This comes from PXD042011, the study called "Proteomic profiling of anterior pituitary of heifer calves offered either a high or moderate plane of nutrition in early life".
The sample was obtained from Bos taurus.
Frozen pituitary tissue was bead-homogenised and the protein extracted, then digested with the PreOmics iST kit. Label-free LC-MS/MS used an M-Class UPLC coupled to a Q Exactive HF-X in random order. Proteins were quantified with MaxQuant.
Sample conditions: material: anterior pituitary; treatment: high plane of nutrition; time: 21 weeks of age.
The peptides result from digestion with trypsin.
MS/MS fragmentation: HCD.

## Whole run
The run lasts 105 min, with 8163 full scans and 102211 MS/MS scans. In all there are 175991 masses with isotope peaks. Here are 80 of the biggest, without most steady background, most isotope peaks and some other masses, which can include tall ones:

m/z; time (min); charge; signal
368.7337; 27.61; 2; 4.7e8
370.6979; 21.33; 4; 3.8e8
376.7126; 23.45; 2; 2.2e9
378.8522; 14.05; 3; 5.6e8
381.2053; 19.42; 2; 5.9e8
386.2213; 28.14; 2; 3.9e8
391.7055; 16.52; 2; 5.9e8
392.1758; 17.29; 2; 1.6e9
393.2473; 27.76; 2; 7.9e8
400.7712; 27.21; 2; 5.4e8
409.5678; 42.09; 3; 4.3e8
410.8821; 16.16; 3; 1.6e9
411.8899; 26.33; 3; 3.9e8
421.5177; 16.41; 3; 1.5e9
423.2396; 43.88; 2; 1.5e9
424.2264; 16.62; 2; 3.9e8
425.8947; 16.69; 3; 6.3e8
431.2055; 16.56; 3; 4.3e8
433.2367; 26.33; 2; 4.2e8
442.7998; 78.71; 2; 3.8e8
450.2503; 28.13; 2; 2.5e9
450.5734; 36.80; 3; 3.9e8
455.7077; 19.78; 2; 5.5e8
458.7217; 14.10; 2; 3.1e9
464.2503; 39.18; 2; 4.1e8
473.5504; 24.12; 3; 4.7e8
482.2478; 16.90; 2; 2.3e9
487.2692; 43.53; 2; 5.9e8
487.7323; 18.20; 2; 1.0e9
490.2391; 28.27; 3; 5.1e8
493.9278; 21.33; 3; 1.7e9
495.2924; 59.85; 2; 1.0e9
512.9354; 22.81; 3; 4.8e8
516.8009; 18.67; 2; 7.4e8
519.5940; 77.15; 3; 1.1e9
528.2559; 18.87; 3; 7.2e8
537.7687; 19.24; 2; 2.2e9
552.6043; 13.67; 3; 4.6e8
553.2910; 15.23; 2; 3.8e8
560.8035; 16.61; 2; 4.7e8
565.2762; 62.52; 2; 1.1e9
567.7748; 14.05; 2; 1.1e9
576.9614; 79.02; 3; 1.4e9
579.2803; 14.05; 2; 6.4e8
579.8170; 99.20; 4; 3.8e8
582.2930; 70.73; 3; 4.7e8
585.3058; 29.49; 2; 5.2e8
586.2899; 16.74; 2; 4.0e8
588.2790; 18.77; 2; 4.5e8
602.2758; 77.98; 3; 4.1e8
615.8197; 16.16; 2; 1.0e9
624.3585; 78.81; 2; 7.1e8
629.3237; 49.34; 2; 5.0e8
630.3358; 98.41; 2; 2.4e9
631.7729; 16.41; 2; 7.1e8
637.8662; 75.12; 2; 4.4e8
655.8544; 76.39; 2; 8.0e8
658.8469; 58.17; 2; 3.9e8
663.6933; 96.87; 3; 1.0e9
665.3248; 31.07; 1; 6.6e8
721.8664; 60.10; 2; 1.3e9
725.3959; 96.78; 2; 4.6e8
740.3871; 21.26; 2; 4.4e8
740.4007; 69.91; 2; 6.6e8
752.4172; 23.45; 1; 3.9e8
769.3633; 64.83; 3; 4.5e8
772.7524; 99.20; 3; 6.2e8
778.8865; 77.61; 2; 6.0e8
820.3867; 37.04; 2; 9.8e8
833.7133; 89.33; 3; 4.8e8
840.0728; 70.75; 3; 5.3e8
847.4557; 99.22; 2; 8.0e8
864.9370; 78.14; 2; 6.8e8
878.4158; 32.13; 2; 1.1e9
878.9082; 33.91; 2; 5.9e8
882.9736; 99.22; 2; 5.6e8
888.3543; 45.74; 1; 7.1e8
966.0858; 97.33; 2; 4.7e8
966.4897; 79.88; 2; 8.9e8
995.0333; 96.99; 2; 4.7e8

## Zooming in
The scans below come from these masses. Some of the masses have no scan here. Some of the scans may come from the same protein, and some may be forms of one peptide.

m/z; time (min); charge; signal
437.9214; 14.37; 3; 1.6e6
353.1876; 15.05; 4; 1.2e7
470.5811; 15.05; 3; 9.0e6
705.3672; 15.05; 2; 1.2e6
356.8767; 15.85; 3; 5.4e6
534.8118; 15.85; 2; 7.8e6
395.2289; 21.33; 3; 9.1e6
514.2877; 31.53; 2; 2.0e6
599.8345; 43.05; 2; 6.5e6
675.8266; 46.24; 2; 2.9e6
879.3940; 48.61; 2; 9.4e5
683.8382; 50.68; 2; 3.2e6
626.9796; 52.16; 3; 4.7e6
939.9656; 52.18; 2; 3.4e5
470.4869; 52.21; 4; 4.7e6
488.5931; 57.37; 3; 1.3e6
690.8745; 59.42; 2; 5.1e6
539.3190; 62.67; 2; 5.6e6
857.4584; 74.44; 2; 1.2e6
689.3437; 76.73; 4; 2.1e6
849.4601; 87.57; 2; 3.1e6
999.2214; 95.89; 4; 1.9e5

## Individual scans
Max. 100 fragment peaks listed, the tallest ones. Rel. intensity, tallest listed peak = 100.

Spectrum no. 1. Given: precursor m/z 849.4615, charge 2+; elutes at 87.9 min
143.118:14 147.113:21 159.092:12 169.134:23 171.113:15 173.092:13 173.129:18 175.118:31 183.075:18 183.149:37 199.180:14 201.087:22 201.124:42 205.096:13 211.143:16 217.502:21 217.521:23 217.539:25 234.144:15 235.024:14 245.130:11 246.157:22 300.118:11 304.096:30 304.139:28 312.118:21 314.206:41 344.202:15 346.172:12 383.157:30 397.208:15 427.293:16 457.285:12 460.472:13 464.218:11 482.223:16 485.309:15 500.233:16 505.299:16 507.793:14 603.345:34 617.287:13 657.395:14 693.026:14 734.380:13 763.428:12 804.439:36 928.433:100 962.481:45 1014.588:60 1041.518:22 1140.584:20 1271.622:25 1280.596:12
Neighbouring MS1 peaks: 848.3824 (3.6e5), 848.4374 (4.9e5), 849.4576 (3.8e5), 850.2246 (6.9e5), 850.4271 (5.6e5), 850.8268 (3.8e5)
Proposed peptide: TVLIMVIPVDDETPR
P(correct): 0.99
Assigned peaks: {"173.129": "a2", "175.118": "y1", "201.124": "b2", "314.206": "b3", "427.293": "b4", "457.285": "int VLIM", "617.287": "y5", "657.395": "b6", "928.433": "y8", "1041.518": "y9", "1140.584": "y10", "1271.622": "y11"}

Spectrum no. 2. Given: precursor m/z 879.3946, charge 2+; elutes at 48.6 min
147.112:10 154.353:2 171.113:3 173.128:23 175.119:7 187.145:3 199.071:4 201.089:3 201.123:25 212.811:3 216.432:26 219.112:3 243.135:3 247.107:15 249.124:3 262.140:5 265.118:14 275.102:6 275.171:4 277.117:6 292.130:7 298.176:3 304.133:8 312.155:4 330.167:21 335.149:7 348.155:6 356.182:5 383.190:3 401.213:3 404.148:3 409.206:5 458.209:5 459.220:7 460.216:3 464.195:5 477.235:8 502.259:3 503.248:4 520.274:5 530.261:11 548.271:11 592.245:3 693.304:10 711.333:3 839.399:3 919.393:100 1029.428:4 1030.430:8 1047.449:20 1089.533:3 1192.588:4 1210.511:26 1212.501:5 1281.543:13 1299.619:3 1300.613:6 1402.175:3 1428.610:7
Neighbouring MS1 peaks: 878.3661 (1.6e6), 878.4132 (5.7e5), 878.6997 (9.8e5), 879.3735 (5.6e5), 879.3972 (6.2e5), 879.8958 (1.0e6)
Proposed peptide: SLEFAYQPETQEC(+57.02)R
P(correct): 0.99
Assigned peaks: {"173.128": "a2", "175.119": "y1", "201.123": "b2", "219.112": "int FA", "243.135": "int LE", "249.124": "int EF-CO", "277.117": "int EF", "292.130": "int YQ", "312.155": "b3-H2O", "330.167": "b3", "335.149": "y2", "348.155": "int EFA", "459.220": "b4-H2O", "460.216": "int AYQP", "464.195": "y3", "477.235": "b4", "520.274": "a5", "530.261": "b5-H2O", "548.271": "b5", "592.245": "y4", "693.304": "y5", "711.333": "b6", "839.399": "b7", "919.393": "y7", "1029.428": "y8-H2O", "1030.430": "y8-NH3", "1047.449": "y8", "1210.511": "y9", "1281.543": "y10", "1428.610": "y11"}

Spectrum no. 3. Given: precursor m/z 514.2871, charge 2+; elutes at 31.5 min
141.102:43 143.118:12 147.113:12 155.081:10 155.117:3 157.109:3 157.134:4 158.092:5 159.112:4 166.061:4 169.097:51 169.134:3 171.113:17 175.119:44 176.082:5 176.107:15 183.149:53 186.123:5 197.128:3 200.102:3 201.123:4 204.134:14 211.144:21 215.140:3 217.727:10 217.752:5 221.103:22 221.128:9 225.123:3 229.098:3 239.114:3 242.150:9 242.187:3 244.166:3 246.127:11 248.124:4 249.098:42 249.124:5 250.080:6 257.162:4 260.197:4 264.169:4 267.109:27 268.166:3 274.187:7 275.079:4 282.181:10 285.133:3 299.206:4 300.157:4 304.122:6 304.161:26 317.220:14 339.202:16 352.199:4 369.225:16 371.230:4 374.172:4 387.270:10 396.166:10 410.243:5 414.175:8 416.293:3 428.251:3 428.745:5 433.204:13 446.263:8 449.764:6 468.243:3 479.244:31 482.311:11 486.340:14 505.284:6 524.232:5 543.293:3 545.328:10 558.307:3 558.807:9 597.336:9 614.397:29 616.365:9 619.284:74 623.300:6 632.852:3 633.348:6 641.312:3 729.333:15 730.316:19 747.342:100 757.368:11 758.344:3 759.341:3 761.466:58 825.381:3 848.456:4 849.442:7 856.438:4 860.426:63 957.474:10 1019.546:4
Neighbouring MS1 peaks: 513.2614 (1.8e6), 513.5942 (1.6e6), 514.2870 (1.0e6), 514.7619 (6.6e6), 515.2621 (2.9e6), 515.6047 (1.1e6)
Proposed peptide: EHFQVLVR
P(correct): 0.99
Assigned peaks: {"157.109": "y1-H2O", "158.092": "y1-NH3", "175.119": "y1", "239.114": "a2", "249.098": "b2-H2O", "257.162": "y2-NH3", "267.109": "b2", "274.187": "y2", "387.270": "y3", "396.166": "b3-H2O", "414.175": "b3", "449.764": "y7²⁺", "486.340": "y4", "505.284": "p-H2O²⁺", "614.397": "y5", "761.466": "y6"}
Probably co-isolated: APIQWEER/2 at m/z 514.76, with b2 169.097, b3 282.181, y2 304.161, y3 433.204, y4 619.284, y5 747.342, y6 860.426, y7 957.474

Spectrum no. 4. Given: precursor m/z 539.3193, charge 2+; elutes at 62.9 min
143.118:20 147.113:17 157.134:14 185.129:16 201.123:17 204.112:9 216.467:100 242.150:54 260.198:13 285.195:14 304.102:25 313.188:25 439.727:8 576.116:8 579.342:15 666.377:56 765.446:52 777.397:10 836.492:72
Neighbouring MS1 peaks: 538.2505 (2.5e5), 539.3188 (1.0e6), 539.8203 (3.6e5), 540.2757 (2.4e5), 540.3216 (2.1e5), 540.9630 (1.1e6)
Proposed peptide: AGIAVSAFTLK
P(correct): 0.99
Assigned peaks: {"147.113": "y1", "157.134": "int IA-CO", "185.129": "int IA", "242.150": "b3", "260.198": "y2", "285.195": "a4", "313.188": "b4", "579.342": "y5", "666.377": "y6", "765.446": "y7", "836.492": "y8"}

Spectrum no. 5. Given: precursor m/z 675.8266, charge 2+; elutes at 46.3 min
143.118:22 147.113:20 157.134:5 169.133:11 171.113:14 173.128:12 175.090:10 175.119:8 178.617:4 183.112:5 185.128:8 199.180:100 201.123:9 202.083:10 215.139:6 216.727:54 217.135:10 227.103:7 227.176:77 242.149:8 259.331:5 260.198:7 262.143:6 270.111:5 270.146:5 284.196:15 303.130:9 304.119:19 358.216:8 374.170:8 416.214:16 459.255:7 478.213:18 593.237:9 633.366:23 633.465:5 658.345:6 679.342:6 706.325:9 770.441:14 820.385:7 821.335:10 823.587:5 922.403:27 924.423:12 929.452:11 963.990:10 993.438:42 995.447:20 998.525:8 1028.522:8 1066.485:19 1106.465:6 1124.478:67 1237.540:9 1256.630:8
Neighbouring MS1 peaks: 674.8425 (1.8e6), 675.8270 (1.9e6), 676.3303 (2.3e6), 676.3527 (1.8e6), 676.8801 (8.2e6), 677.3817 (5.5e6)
Proposed peptide: ILMATDLDSEDK
P(correct): 0.99
Assigned peaks: {"147.113": "y1", "199.180": "a2", "227.176": "b2", "262.143": "y2", "358.216": "b3", "478.213": "y4", "593.237": "y5", "706.325": "y6", "922.403": "y8", "993.438": "y9", "1106.465": "y10-H2O", "1124.478": "y10"}

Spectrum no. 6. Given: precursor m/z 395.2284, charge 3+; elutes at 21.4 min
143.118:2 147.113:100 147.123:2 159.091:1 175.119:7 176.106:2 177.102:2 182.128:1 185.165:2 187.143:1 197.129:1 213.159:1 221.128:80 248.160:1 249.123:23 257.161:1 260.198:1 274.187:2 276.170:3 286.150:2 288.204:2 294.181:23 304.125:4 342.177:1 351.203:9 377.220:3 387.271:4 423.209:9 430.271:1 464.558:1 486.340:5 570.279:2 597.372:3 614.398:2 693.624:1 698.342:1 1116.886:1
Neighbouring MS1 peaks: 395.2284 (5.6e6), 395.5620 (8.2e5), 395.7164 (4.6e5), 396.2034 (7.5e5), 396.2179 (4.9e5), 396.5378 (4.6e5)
Against scan 3, the neutral mass is about 156.10 Da heavier. Shared peaks include scan 3's y1, y2, y3, y4 and y5. Shifted by that mass: that scan's b2 to 423.209 (b3 here), b3 to 570.279 (b4 here).
Proposed peptide: REHFQVLVR
P(correct): 0.90
Assigned peaks: {"175.119": "y1", "257.161": "y2-NH3", "274.187": "y2", "286.150": "b2", "387.271": "y3", "423.209": "b3", "486.340": "y4", "570.279": "b4", "597.372": "y5-NH3", "614.398": "y5", "698.342": "b5"}

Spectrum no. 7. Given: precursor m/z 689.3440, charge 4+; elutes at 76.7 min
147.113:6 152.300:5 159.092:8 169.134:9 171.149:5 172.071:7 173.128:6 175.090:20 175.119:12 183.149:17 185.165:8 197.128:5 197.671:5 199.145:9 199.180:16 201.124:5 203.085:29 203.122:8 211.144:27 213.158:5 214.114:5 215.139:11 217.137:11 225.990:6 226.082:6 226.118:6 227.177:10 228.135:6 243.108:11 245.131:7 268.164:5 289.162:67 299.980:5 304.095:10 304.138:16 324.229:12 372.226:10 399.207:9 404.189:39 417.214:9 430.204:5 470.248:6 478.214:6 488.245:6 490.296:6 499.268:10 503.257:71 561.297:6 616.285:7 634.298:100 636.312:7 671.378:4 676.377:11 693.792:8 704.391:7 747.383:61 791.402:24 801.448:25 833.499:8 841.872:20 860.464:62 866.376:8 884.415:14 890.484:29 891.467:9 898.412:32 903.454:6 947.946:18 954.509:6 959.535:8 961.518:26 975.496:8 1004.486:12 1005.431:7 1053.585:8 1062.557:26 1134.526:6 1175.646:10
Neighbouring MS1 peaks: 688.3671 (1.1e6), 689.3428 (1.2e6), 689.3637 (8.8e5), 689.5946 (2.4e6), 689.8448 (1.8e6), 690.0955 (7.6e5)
Proposed peptide: VVYHHDDKDGSLSDNLVLLMVDGGR
P(correct): 0.99
Assigned peaks: {"171.149": "a2", "173.128": "int SL-CO", "175.119": "y1", "185.165": "int LV-CO", "199.145": "b2", "199.180": "int LL-CO", "201.124": "int SL", "213.158": "int LV", "217.137": "int LM-CO", "227.177": "int LL", "228.135": "int NL", "245.131": "int LM", "289.162": "y3", "404.189": "y4", "499.268": "b4", "503.257": "y5", "616.285": "y6-H2O", "634.298": "y6", "747.383": "y7", "841.872": "b15²⁺", "860.464": "y8", "866.376": "b7", "898.412": "b16²⁺", "947.946": "b17²⁺", "959.535": "y9", "1004.486": "b18²⁺"}

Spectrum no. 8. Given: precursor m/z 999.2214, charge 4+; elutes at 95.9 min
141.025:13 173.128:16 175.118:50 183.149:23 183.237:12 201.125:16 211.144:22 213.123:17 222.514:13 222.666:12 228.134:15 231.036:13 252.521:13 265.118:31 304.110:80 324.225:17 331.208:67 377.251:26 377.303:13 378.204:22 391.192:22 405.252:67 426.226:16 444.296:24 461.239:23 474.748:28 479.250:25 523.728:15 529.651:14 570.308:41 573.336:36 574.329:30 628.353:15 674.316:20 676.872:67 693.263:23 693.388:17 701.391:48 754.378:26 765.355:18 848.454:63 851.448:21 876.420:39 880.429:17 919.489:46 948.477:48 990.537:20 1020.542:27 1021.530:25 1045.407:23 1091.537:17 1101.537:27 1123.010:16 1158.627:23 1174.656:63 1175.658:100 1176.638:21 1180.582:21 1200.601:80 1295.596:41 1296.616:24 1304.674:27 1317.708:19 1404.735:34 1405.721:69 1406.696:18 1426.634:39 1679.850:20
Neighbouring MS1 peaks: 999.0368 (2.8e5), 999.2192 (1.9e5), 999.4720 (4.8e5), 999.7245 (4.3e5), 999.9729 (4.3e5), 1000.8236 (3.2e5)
Proposed peptide: YGELLHYPQVPGSASEGDSQEPLLMDC(+57.02)TAFQELGVR
P(correct): 0.90
Assigned peaks: {"175.118": "y1", "324.225": "int PLL", "331.208": "y3", "444.296": "y4", "573.336": "y5", "701.391": "y6", "848.454": "y7", "876.420": "b7", "919.489": "y8", "1020.542": "y9", "1101.537": "b9", "1123.010": "b21²⁺", "1180.582": "y10", "1200.601": "b10", "1295.596": "y11", "1426.634": "y12"}

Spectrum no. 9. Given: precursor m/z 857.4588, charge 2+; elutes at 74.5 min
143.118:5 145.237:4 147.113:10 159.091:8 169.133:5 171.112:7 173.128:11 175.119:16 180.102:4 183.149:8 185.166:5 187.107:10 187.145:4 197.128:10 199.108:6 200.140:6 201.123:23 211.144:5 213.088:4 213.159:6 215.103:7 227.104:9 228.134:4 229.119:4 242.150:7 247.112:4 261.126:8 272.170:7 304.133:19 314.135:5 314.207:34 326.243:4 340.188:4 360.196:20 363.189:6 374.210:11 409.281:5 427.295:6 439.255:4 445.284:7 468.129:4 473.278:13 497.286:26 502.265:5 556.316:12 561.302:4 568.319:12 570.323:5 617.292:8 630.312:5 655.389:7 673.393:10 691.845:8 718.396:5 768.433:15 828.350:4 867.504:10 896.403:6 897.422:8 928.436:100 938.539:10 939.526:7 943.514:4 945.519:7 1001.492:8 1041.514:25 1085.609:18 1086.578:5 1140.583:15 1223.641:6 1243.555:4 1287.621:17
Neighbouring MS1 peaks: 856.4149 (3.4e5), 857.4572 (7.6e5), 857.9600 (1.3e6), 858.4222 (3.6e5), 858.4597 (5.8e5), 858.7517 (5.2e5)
Compared with scan 1, this peptide measures about 15.99 Da heavier. The peaks in common include scan 1's b2, b3, b4, y1, y5, y8, y9 and y10. Shifted by that mass: scan 1's b6 to 673.393, y11 to 1287.621.
Proposed peptide: TVLIM(+15.99)VIPVDDETPR
P(correct): 0.99
Assigned peaks: {"169.133": "int PV-CO", "171.112": "int TP-CO", "173.128": "a2", "175.119": "y1", "183.149": "int IP-CO", "185.166": "int VL-CO", "187.107": "int VD-CO", "197.128": "int PV", "199.108": "int TP", "201.123": "b2", "211.144": "int IP", "213.159": "int VL", "215.103": "int VD", "247.112": "int M(+15.99)V", "261.126": "int IM(+15.99)", "272.170": "y2", "314.207": "b3", "326.243": "int VLI", "360.196": "int IM(+15.99)V", "374.210": "int LIM(+15.99)", "409.281": "b4-H2O", "427.295": "b4", "473.278": "int VLIM(+15.99)", "502.265": "y4", "556.316": "b5-H2O", "617.292": "y5", "655.389": "b6-H2O", "673.393": "b6", "691.845": "y12-H2O²⁺", "928.436": "y8", "1041.514": "y9", "1140.583": "y10", "1287.621": "y11"}
Probably co-isolated: SSGPTSLFAVTVAPPGAR/2 at m/z 857.96, with y5 497.286, y6 568.319, b7 630.312, y8 768.433, y9 867.504, y10 938.539, y11 1085.609

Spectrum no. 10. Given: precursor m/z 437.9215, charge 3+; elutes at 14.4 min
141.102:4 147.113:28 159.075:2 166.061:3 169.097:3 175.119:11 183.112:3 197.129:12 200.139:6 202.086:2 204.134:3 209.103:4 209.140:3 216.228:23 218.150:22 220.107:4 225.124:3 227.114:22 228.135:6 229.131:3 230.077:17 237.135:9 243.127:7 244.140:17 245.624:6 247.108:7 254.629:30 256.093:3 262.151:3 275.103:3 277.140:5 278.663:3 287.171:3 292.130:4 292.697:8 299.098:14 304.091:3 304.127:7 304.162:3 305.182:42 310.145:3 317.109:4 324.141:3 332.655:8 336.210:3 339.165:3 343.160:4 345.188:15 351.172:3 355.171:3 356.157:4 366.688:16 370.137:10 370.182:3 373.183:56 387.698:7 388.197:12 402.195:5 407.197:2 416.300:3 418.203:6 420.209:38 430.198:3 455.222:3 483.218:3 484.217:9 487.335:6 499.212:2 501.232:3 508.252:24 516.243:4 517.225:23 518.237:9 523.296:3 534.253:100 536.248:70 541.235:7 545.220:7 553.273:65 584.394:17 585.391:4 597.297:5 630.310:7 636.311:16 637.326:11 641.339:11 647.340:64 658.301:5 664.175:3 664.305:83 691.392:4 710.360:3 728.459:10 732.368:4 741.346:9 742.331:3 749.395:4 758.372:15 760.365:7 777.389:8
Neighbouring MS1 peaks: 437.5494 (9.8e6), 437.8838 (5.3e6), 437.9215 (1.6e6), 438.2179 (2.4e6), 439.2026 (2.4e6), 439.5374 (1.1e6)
Proposed peptide: SRGSPVGSPALKR
P(correct): 0.90
Assigned peaks: {"175.119": "y1", "200.139": "y3-NH3²⁺", "227.114": "b2-NH3", "243.127": "b5²⁺", "244.140": "b2", "292.697": "y5²⁺", "336.210": "y6²⁺", "370.182": "b4-H2O", "388.197": "b4", "416.300": "y3", "487.335": "y4", "584.394": "y5", "641.339": "b7", "710.360": "b8-H2O"}
Probably co-isolated: SREYQLNDSAK/3 at m/z 437.55, with y1 147.113, y2 218.150, y3 305.182, b3 373.183, y4 420.209, y5 534.253, b4 536.248, y6 647.340, b5 664.305, b6 777.389

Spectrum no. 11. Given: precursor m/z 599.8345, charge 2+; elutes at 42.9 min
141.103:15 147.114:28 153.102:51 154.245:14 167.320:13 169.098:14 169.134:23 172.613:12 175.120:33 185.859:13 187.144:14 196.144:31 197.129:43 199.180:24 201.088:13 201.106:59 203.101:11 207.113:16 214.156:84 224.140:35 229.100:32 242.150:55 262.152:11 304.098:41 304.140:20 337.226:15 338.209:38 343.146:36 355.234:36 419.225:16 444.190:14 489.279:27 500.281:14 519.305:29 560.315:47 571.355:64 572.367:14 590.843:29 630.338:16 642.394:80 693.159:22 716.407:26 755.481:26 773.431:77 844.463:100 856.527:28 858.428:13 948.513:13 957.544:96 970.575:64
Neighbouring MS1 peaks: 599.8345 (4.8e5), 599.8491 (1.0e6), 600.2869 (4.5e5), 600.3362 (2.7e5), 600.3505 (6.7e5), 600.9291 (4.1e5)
Proposed peptide: PMNTLAPVVTR
P(correct): 0.99
Assigned peaks: {"175.120": "y1", "201.106": "a2", "229.100": "b2", "343.146": "b3", "444.190": "b4", "571.355": "y5", "642.394": "y6", "755.481": "y7", "856.527": "y8", "970.575": "y9"}

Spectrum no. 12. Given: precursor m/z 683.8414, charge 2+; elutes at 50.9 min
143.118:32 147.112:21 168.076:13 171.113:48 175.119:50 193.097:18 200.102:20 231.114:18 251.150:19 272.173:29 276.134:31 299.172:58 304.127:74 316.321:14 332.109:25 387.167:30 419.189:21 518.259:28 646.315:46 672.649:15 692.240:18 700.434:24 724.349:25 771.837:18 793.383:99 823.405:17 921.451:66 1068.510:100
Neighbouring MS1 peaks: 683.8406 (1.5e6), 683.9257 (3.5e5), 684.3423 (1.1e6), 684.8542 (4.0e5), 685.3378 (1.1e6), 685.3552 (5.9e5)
Proposed peptide: VAQFQFQVEDR
P(correct): 0.99
Assigned peaks: {"143.118": "a2", "171.113": "b2", "175.119": "y1", "200.102": "int AQ", "276.134": "int QF", "299.172": "b3", "419.189": "y3", "518.259": "y4", "646.315": "y5", "793.383": "y6", "921.451": "y7", "1068.510": "y8"}

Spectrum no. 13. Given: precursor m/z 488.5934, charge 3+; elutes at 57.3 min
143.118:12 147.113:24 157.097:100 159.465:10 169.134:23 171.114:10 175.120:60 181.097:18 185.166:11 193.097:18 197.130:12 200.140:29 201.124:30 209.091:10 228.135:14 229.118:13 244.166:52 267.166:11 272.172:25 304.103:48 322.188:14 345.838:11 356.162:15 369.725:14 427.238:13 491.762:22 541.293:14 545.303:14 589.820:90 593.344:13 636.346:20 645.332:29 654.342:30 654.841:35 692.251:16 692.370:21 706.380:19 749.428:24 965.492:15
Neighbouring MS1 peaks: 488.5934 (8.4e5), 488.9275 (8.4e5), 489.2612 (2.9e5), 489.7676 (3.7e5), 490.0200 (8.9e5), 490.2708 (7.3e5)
Proposed peptide: GVEPVEDRFIFR
P(correct): 0.99
Assigned peaks: {"157.097": "b2", "169.134": "int PV-CO", "175.120": "y1", "197.130": "int PV", "201.124": "int VE-CO", "229.118": "int VE", "322.188": "y2", "369.725": "y5²⁺", "427.238": "y6²⁺", "491.762": "y7²⁺", "541.293": "y8²⁺", "589.820": "y9²⁺", "645.332": "b11²⁺", "654.342": "y10²⁺", "654.841": "y10²⁺ isotope", "965.492": "y7-NH3"}

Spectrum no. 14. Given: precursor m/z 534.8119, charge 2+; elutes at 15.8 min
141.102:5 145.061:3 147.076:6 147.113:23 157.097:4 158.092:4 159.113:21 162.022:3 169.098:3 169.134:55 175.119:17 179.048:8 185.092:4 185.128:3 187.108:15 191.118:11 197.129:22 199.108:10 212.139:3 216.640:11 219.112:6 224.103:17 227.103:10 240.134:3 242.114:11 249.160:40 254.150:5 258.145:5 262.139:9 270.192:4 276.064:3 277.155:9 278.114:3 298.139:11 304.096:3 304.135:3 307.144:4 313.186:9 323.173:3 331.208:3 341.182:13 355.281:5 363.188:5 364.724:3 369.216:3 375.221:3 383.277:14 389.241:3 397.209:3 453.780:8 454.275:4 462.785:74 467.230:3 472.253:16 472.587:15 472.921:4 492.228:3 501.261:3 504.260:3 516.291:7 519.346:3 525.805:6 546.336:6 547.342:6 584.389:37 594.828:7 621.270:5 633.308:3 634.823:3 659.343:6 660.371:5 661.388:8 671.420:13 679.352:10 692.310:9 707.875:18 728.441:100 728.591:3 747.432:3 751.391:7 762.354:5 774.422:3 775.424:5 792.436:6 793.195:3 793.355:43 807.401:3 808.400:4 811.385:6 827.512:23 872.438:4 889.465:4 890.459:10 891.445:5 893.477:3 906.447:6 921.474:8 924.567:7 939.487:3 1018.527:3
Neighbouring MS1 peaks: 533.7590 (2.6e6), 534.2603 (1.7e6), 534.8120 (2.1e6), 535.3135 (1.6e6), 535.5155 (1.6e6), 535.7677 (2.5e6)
Against scan 10, the neutral mass is about 243.13 Da lighter. The peaks in common include scan 10's y1 and y5. Shifted by that mass: scan 10's b4 to 145.061 (b2 here).
Proposed peptide: GSPVGSPALKR
P(correct): 0.99
Assigned peaks: {"145.061": "b2", "158.092": "y1-NH3", "175.119": "y1", "224.103": "b3-H2O", "242.114": "b3", "254.150": "int PVG", "313.186": "a4", "323.173": "b4-H2O", "341.182": "b4", "364.724": "y7²⁺", "369.216": "int SPAL", "453.780": "y9-H2O²⁺", "454.275": "y9-NH3²⁺", "462.785": "y9²⁺", "467.230": "b6-H2O", "525.805": "p-H2O²⁺", "584.389": "y5", "671.420": "y6", "728.441": "y7", "827.512": "y8", "924.567": "y9"}
Probably co-isolated: YLTAEETDK/2 at m/z 535.26, with y1 147.113, y2 262.139, b2 277.155, y3 363.188, y4 492.228, y5 621.270, y6 692.310, y7 793.355, y8 906.447

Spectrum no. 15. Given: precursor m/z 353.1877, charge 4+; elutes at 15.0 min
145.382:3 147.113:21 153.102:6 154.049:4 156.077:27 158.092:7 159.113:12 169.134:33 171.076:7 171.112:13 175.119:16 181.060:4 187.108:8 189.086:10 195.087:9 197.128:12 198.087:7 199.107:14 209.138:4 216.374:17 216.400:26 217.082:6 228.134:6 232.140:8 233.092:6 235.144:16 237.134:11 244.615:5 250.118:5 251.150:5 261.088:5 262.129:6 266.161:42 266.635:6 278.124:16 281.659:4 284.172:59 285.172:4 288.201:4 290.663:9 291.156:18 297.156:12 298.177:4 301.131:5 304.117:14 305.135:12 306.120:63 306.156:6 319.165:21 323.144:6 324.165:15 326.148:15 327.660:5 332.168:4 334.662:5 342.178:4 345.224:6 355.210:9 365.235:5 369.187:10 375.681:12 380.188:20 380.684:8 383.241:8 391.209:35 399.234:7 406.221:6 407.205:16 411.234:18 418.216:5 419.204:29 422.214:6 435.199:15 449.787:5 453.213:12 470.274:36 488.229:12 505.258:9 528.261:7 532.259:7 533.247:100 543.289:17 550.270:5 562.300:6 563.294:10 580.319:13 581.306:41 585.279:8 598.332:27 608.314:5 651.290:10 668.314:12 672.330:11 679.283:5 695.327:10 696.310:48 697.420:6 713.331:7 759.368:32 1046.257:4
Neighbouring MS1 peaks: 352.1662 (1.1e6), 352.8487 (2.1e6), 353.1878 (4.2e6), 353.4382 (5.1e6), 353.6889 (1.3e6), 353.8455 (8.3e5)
Proposed peptide: QGHINYVQSVHK
P(correct): 0.99
Assigned peaks: {"147.113": "y1", "158.092": "a2", "266.161": "y2-H2O", "266.635": "b5-H2O²⁺", "284.172": "y2", "290.663": "y5-H2O²⁺", "291.156": "y5-NH3²⁺", "305.135": "b3-H2O", "306.120": "b3-NH3", "306.156": "int SVH-H2O", "323.144": "b3", "324.165": "int SVH", "383.241": "y3", "418.216": "b4-H2O", "419.204": "b4-NH3", "422.214": "y7-NH3²⁺", "470.274": "y4", "532.259": "b5-H2O", "533.247": "b5-NH3", "550.270": "b5", "580.319": "y5-H2O", "581.306": "y5-NH3", "598.332": "y5", "695.327": "b6-H2O", "696.310": "b6-NH3", "713.331": "b6"}

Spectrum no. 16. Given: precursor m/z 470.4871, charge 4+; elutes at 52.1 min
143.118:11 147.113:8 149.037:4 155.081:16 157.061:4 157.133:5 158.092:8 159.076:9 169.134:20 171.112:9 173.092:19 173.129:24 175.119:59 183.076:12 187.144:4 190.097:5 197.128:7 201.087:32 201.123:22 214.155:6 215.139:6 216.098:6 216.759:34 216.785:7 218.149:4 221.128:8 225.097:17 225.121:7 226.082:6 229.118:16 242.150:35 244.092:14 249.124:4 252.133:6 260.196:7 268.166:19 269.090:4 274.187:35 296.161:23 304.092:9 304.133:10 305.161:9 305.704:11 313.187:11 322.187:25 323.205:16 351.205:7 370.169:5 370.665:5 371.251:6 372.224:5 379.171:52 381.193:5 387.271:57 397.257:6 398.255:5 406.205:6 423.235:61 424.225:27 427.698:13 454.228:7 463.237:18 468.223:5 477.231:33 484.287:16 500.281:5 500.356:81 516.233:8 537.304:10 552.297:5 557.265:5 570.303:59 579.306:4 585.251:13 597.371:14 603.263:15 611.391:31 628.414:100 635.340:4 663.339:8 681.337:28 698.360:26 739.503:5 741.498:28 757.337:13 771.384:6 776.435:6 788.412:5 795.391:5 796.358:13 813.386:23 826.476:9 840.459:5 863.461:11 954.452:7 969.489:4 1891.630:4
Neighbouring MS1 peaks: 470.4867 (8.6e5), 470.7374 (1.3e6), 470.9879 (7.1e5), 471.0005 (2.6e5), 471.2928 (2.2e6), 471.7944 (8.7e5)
Proposed peptide: HSGPHSPGPVIDQFTFR
P(correct): 0.99
Assigned peaks: {"158.092": "y1-NH3", "175.119": "y1", "225.097": "b2", "252.133": "int PGP", "305.161": "y2-NH3", "322.187": "y2", "351.205": "int PGPV", "370.169": "b8-H2O²⁺", "379.171": "b4", "406.205": "y3-NH3", "423.235": "y3", "427.698": "b9²⁺", "468.223": "b10-H2O²⁺", "477.231": "b10²⁺", "516.233": "b5", "552.297": "y4-H2O", "570.303": "y4", "585.251": "b6-H2O", "603.263": "b6", "681.337": "y5-NH3", "698.360": "y5", "757.337": "b8", "796.358": "y6-NH3", "813.386": "y6"}
Probably co-isolated: EAIQLIVR/2 at m/z 471.29, with b2 201.087, y2 274.187, y3 387.271, y4 500.356, y5 628.414, y6 741.498

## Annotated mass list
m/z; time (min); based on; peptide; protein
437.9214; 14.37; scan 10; SRGSPVGSPALKR; FREM2
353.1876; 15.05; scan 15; QGHINYVQSVHK; FREM2
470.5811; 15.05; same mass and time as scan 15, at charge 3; QGHINYVQSVHK; FREM2
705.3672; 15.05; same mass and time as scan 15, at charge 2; QGHINYVQSVHK; FREM2
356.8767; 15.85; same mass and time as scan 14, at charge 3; GSPVGSPALKR; FREM2
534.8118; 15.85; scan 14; GSPVGSPALKR; FREM2
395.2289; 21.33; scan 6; REHFQVLVR; FREM2
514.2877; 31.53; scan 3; EHFQVLVR; FREM2
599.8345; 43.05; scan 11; PMNTLAPVVTR; FREM2
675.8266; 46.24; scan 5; ILMATDLDSEDK; FREM2
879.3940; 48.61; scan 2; SLEFAYQPETQEC(+57.02)R; FREM2
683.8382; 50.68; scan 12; VAQFQFQVEDR; FREM2
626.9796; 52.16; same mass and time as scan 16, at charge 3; HSGPHSPGPVIDQFTFR; FREM2
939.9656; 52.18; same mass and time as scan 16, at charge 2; HSGPHSPGPVIDQFTFR; FREM2
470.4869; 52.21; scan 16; HSGPHSPGPVIDQFTFR; FREM2
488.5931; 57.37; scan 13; GVEPVEDRFIFR; FREM2
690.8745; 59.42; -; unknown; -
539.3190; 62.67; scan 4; AGIAVSAFTLK; FREM2
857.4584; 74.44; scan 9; TVLIM(+15.99)VIPVDDETPR; FREM2
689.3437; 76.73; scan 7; VVYHHDDKDGSLSDNLVLLMVDGGR; FREM2
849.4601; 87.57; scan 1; TVLIMVIPVDDETPR; FREM2
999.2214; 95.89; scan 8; YGELLHYPQVPGSASEGDSQEPLLMDC(+57.02)TAFQELGVR; FREM2

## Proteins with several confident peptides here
- Scans 1, 2, 3, 4, 5, 6, 7, 8, 9, 10, 11, 12, 13, 14, 15 and 16: 15 peptides of FRAS1-related extracellular matrix protein 2 (FREM2, F1MFH3). These scans cover residues 204-217, 230-265, 288-308, 433-443, 517-541, 657-673, 799-809, 1129-1139, 1143-1166, 1291-1305 and 1326-1337 of its 3172 residues.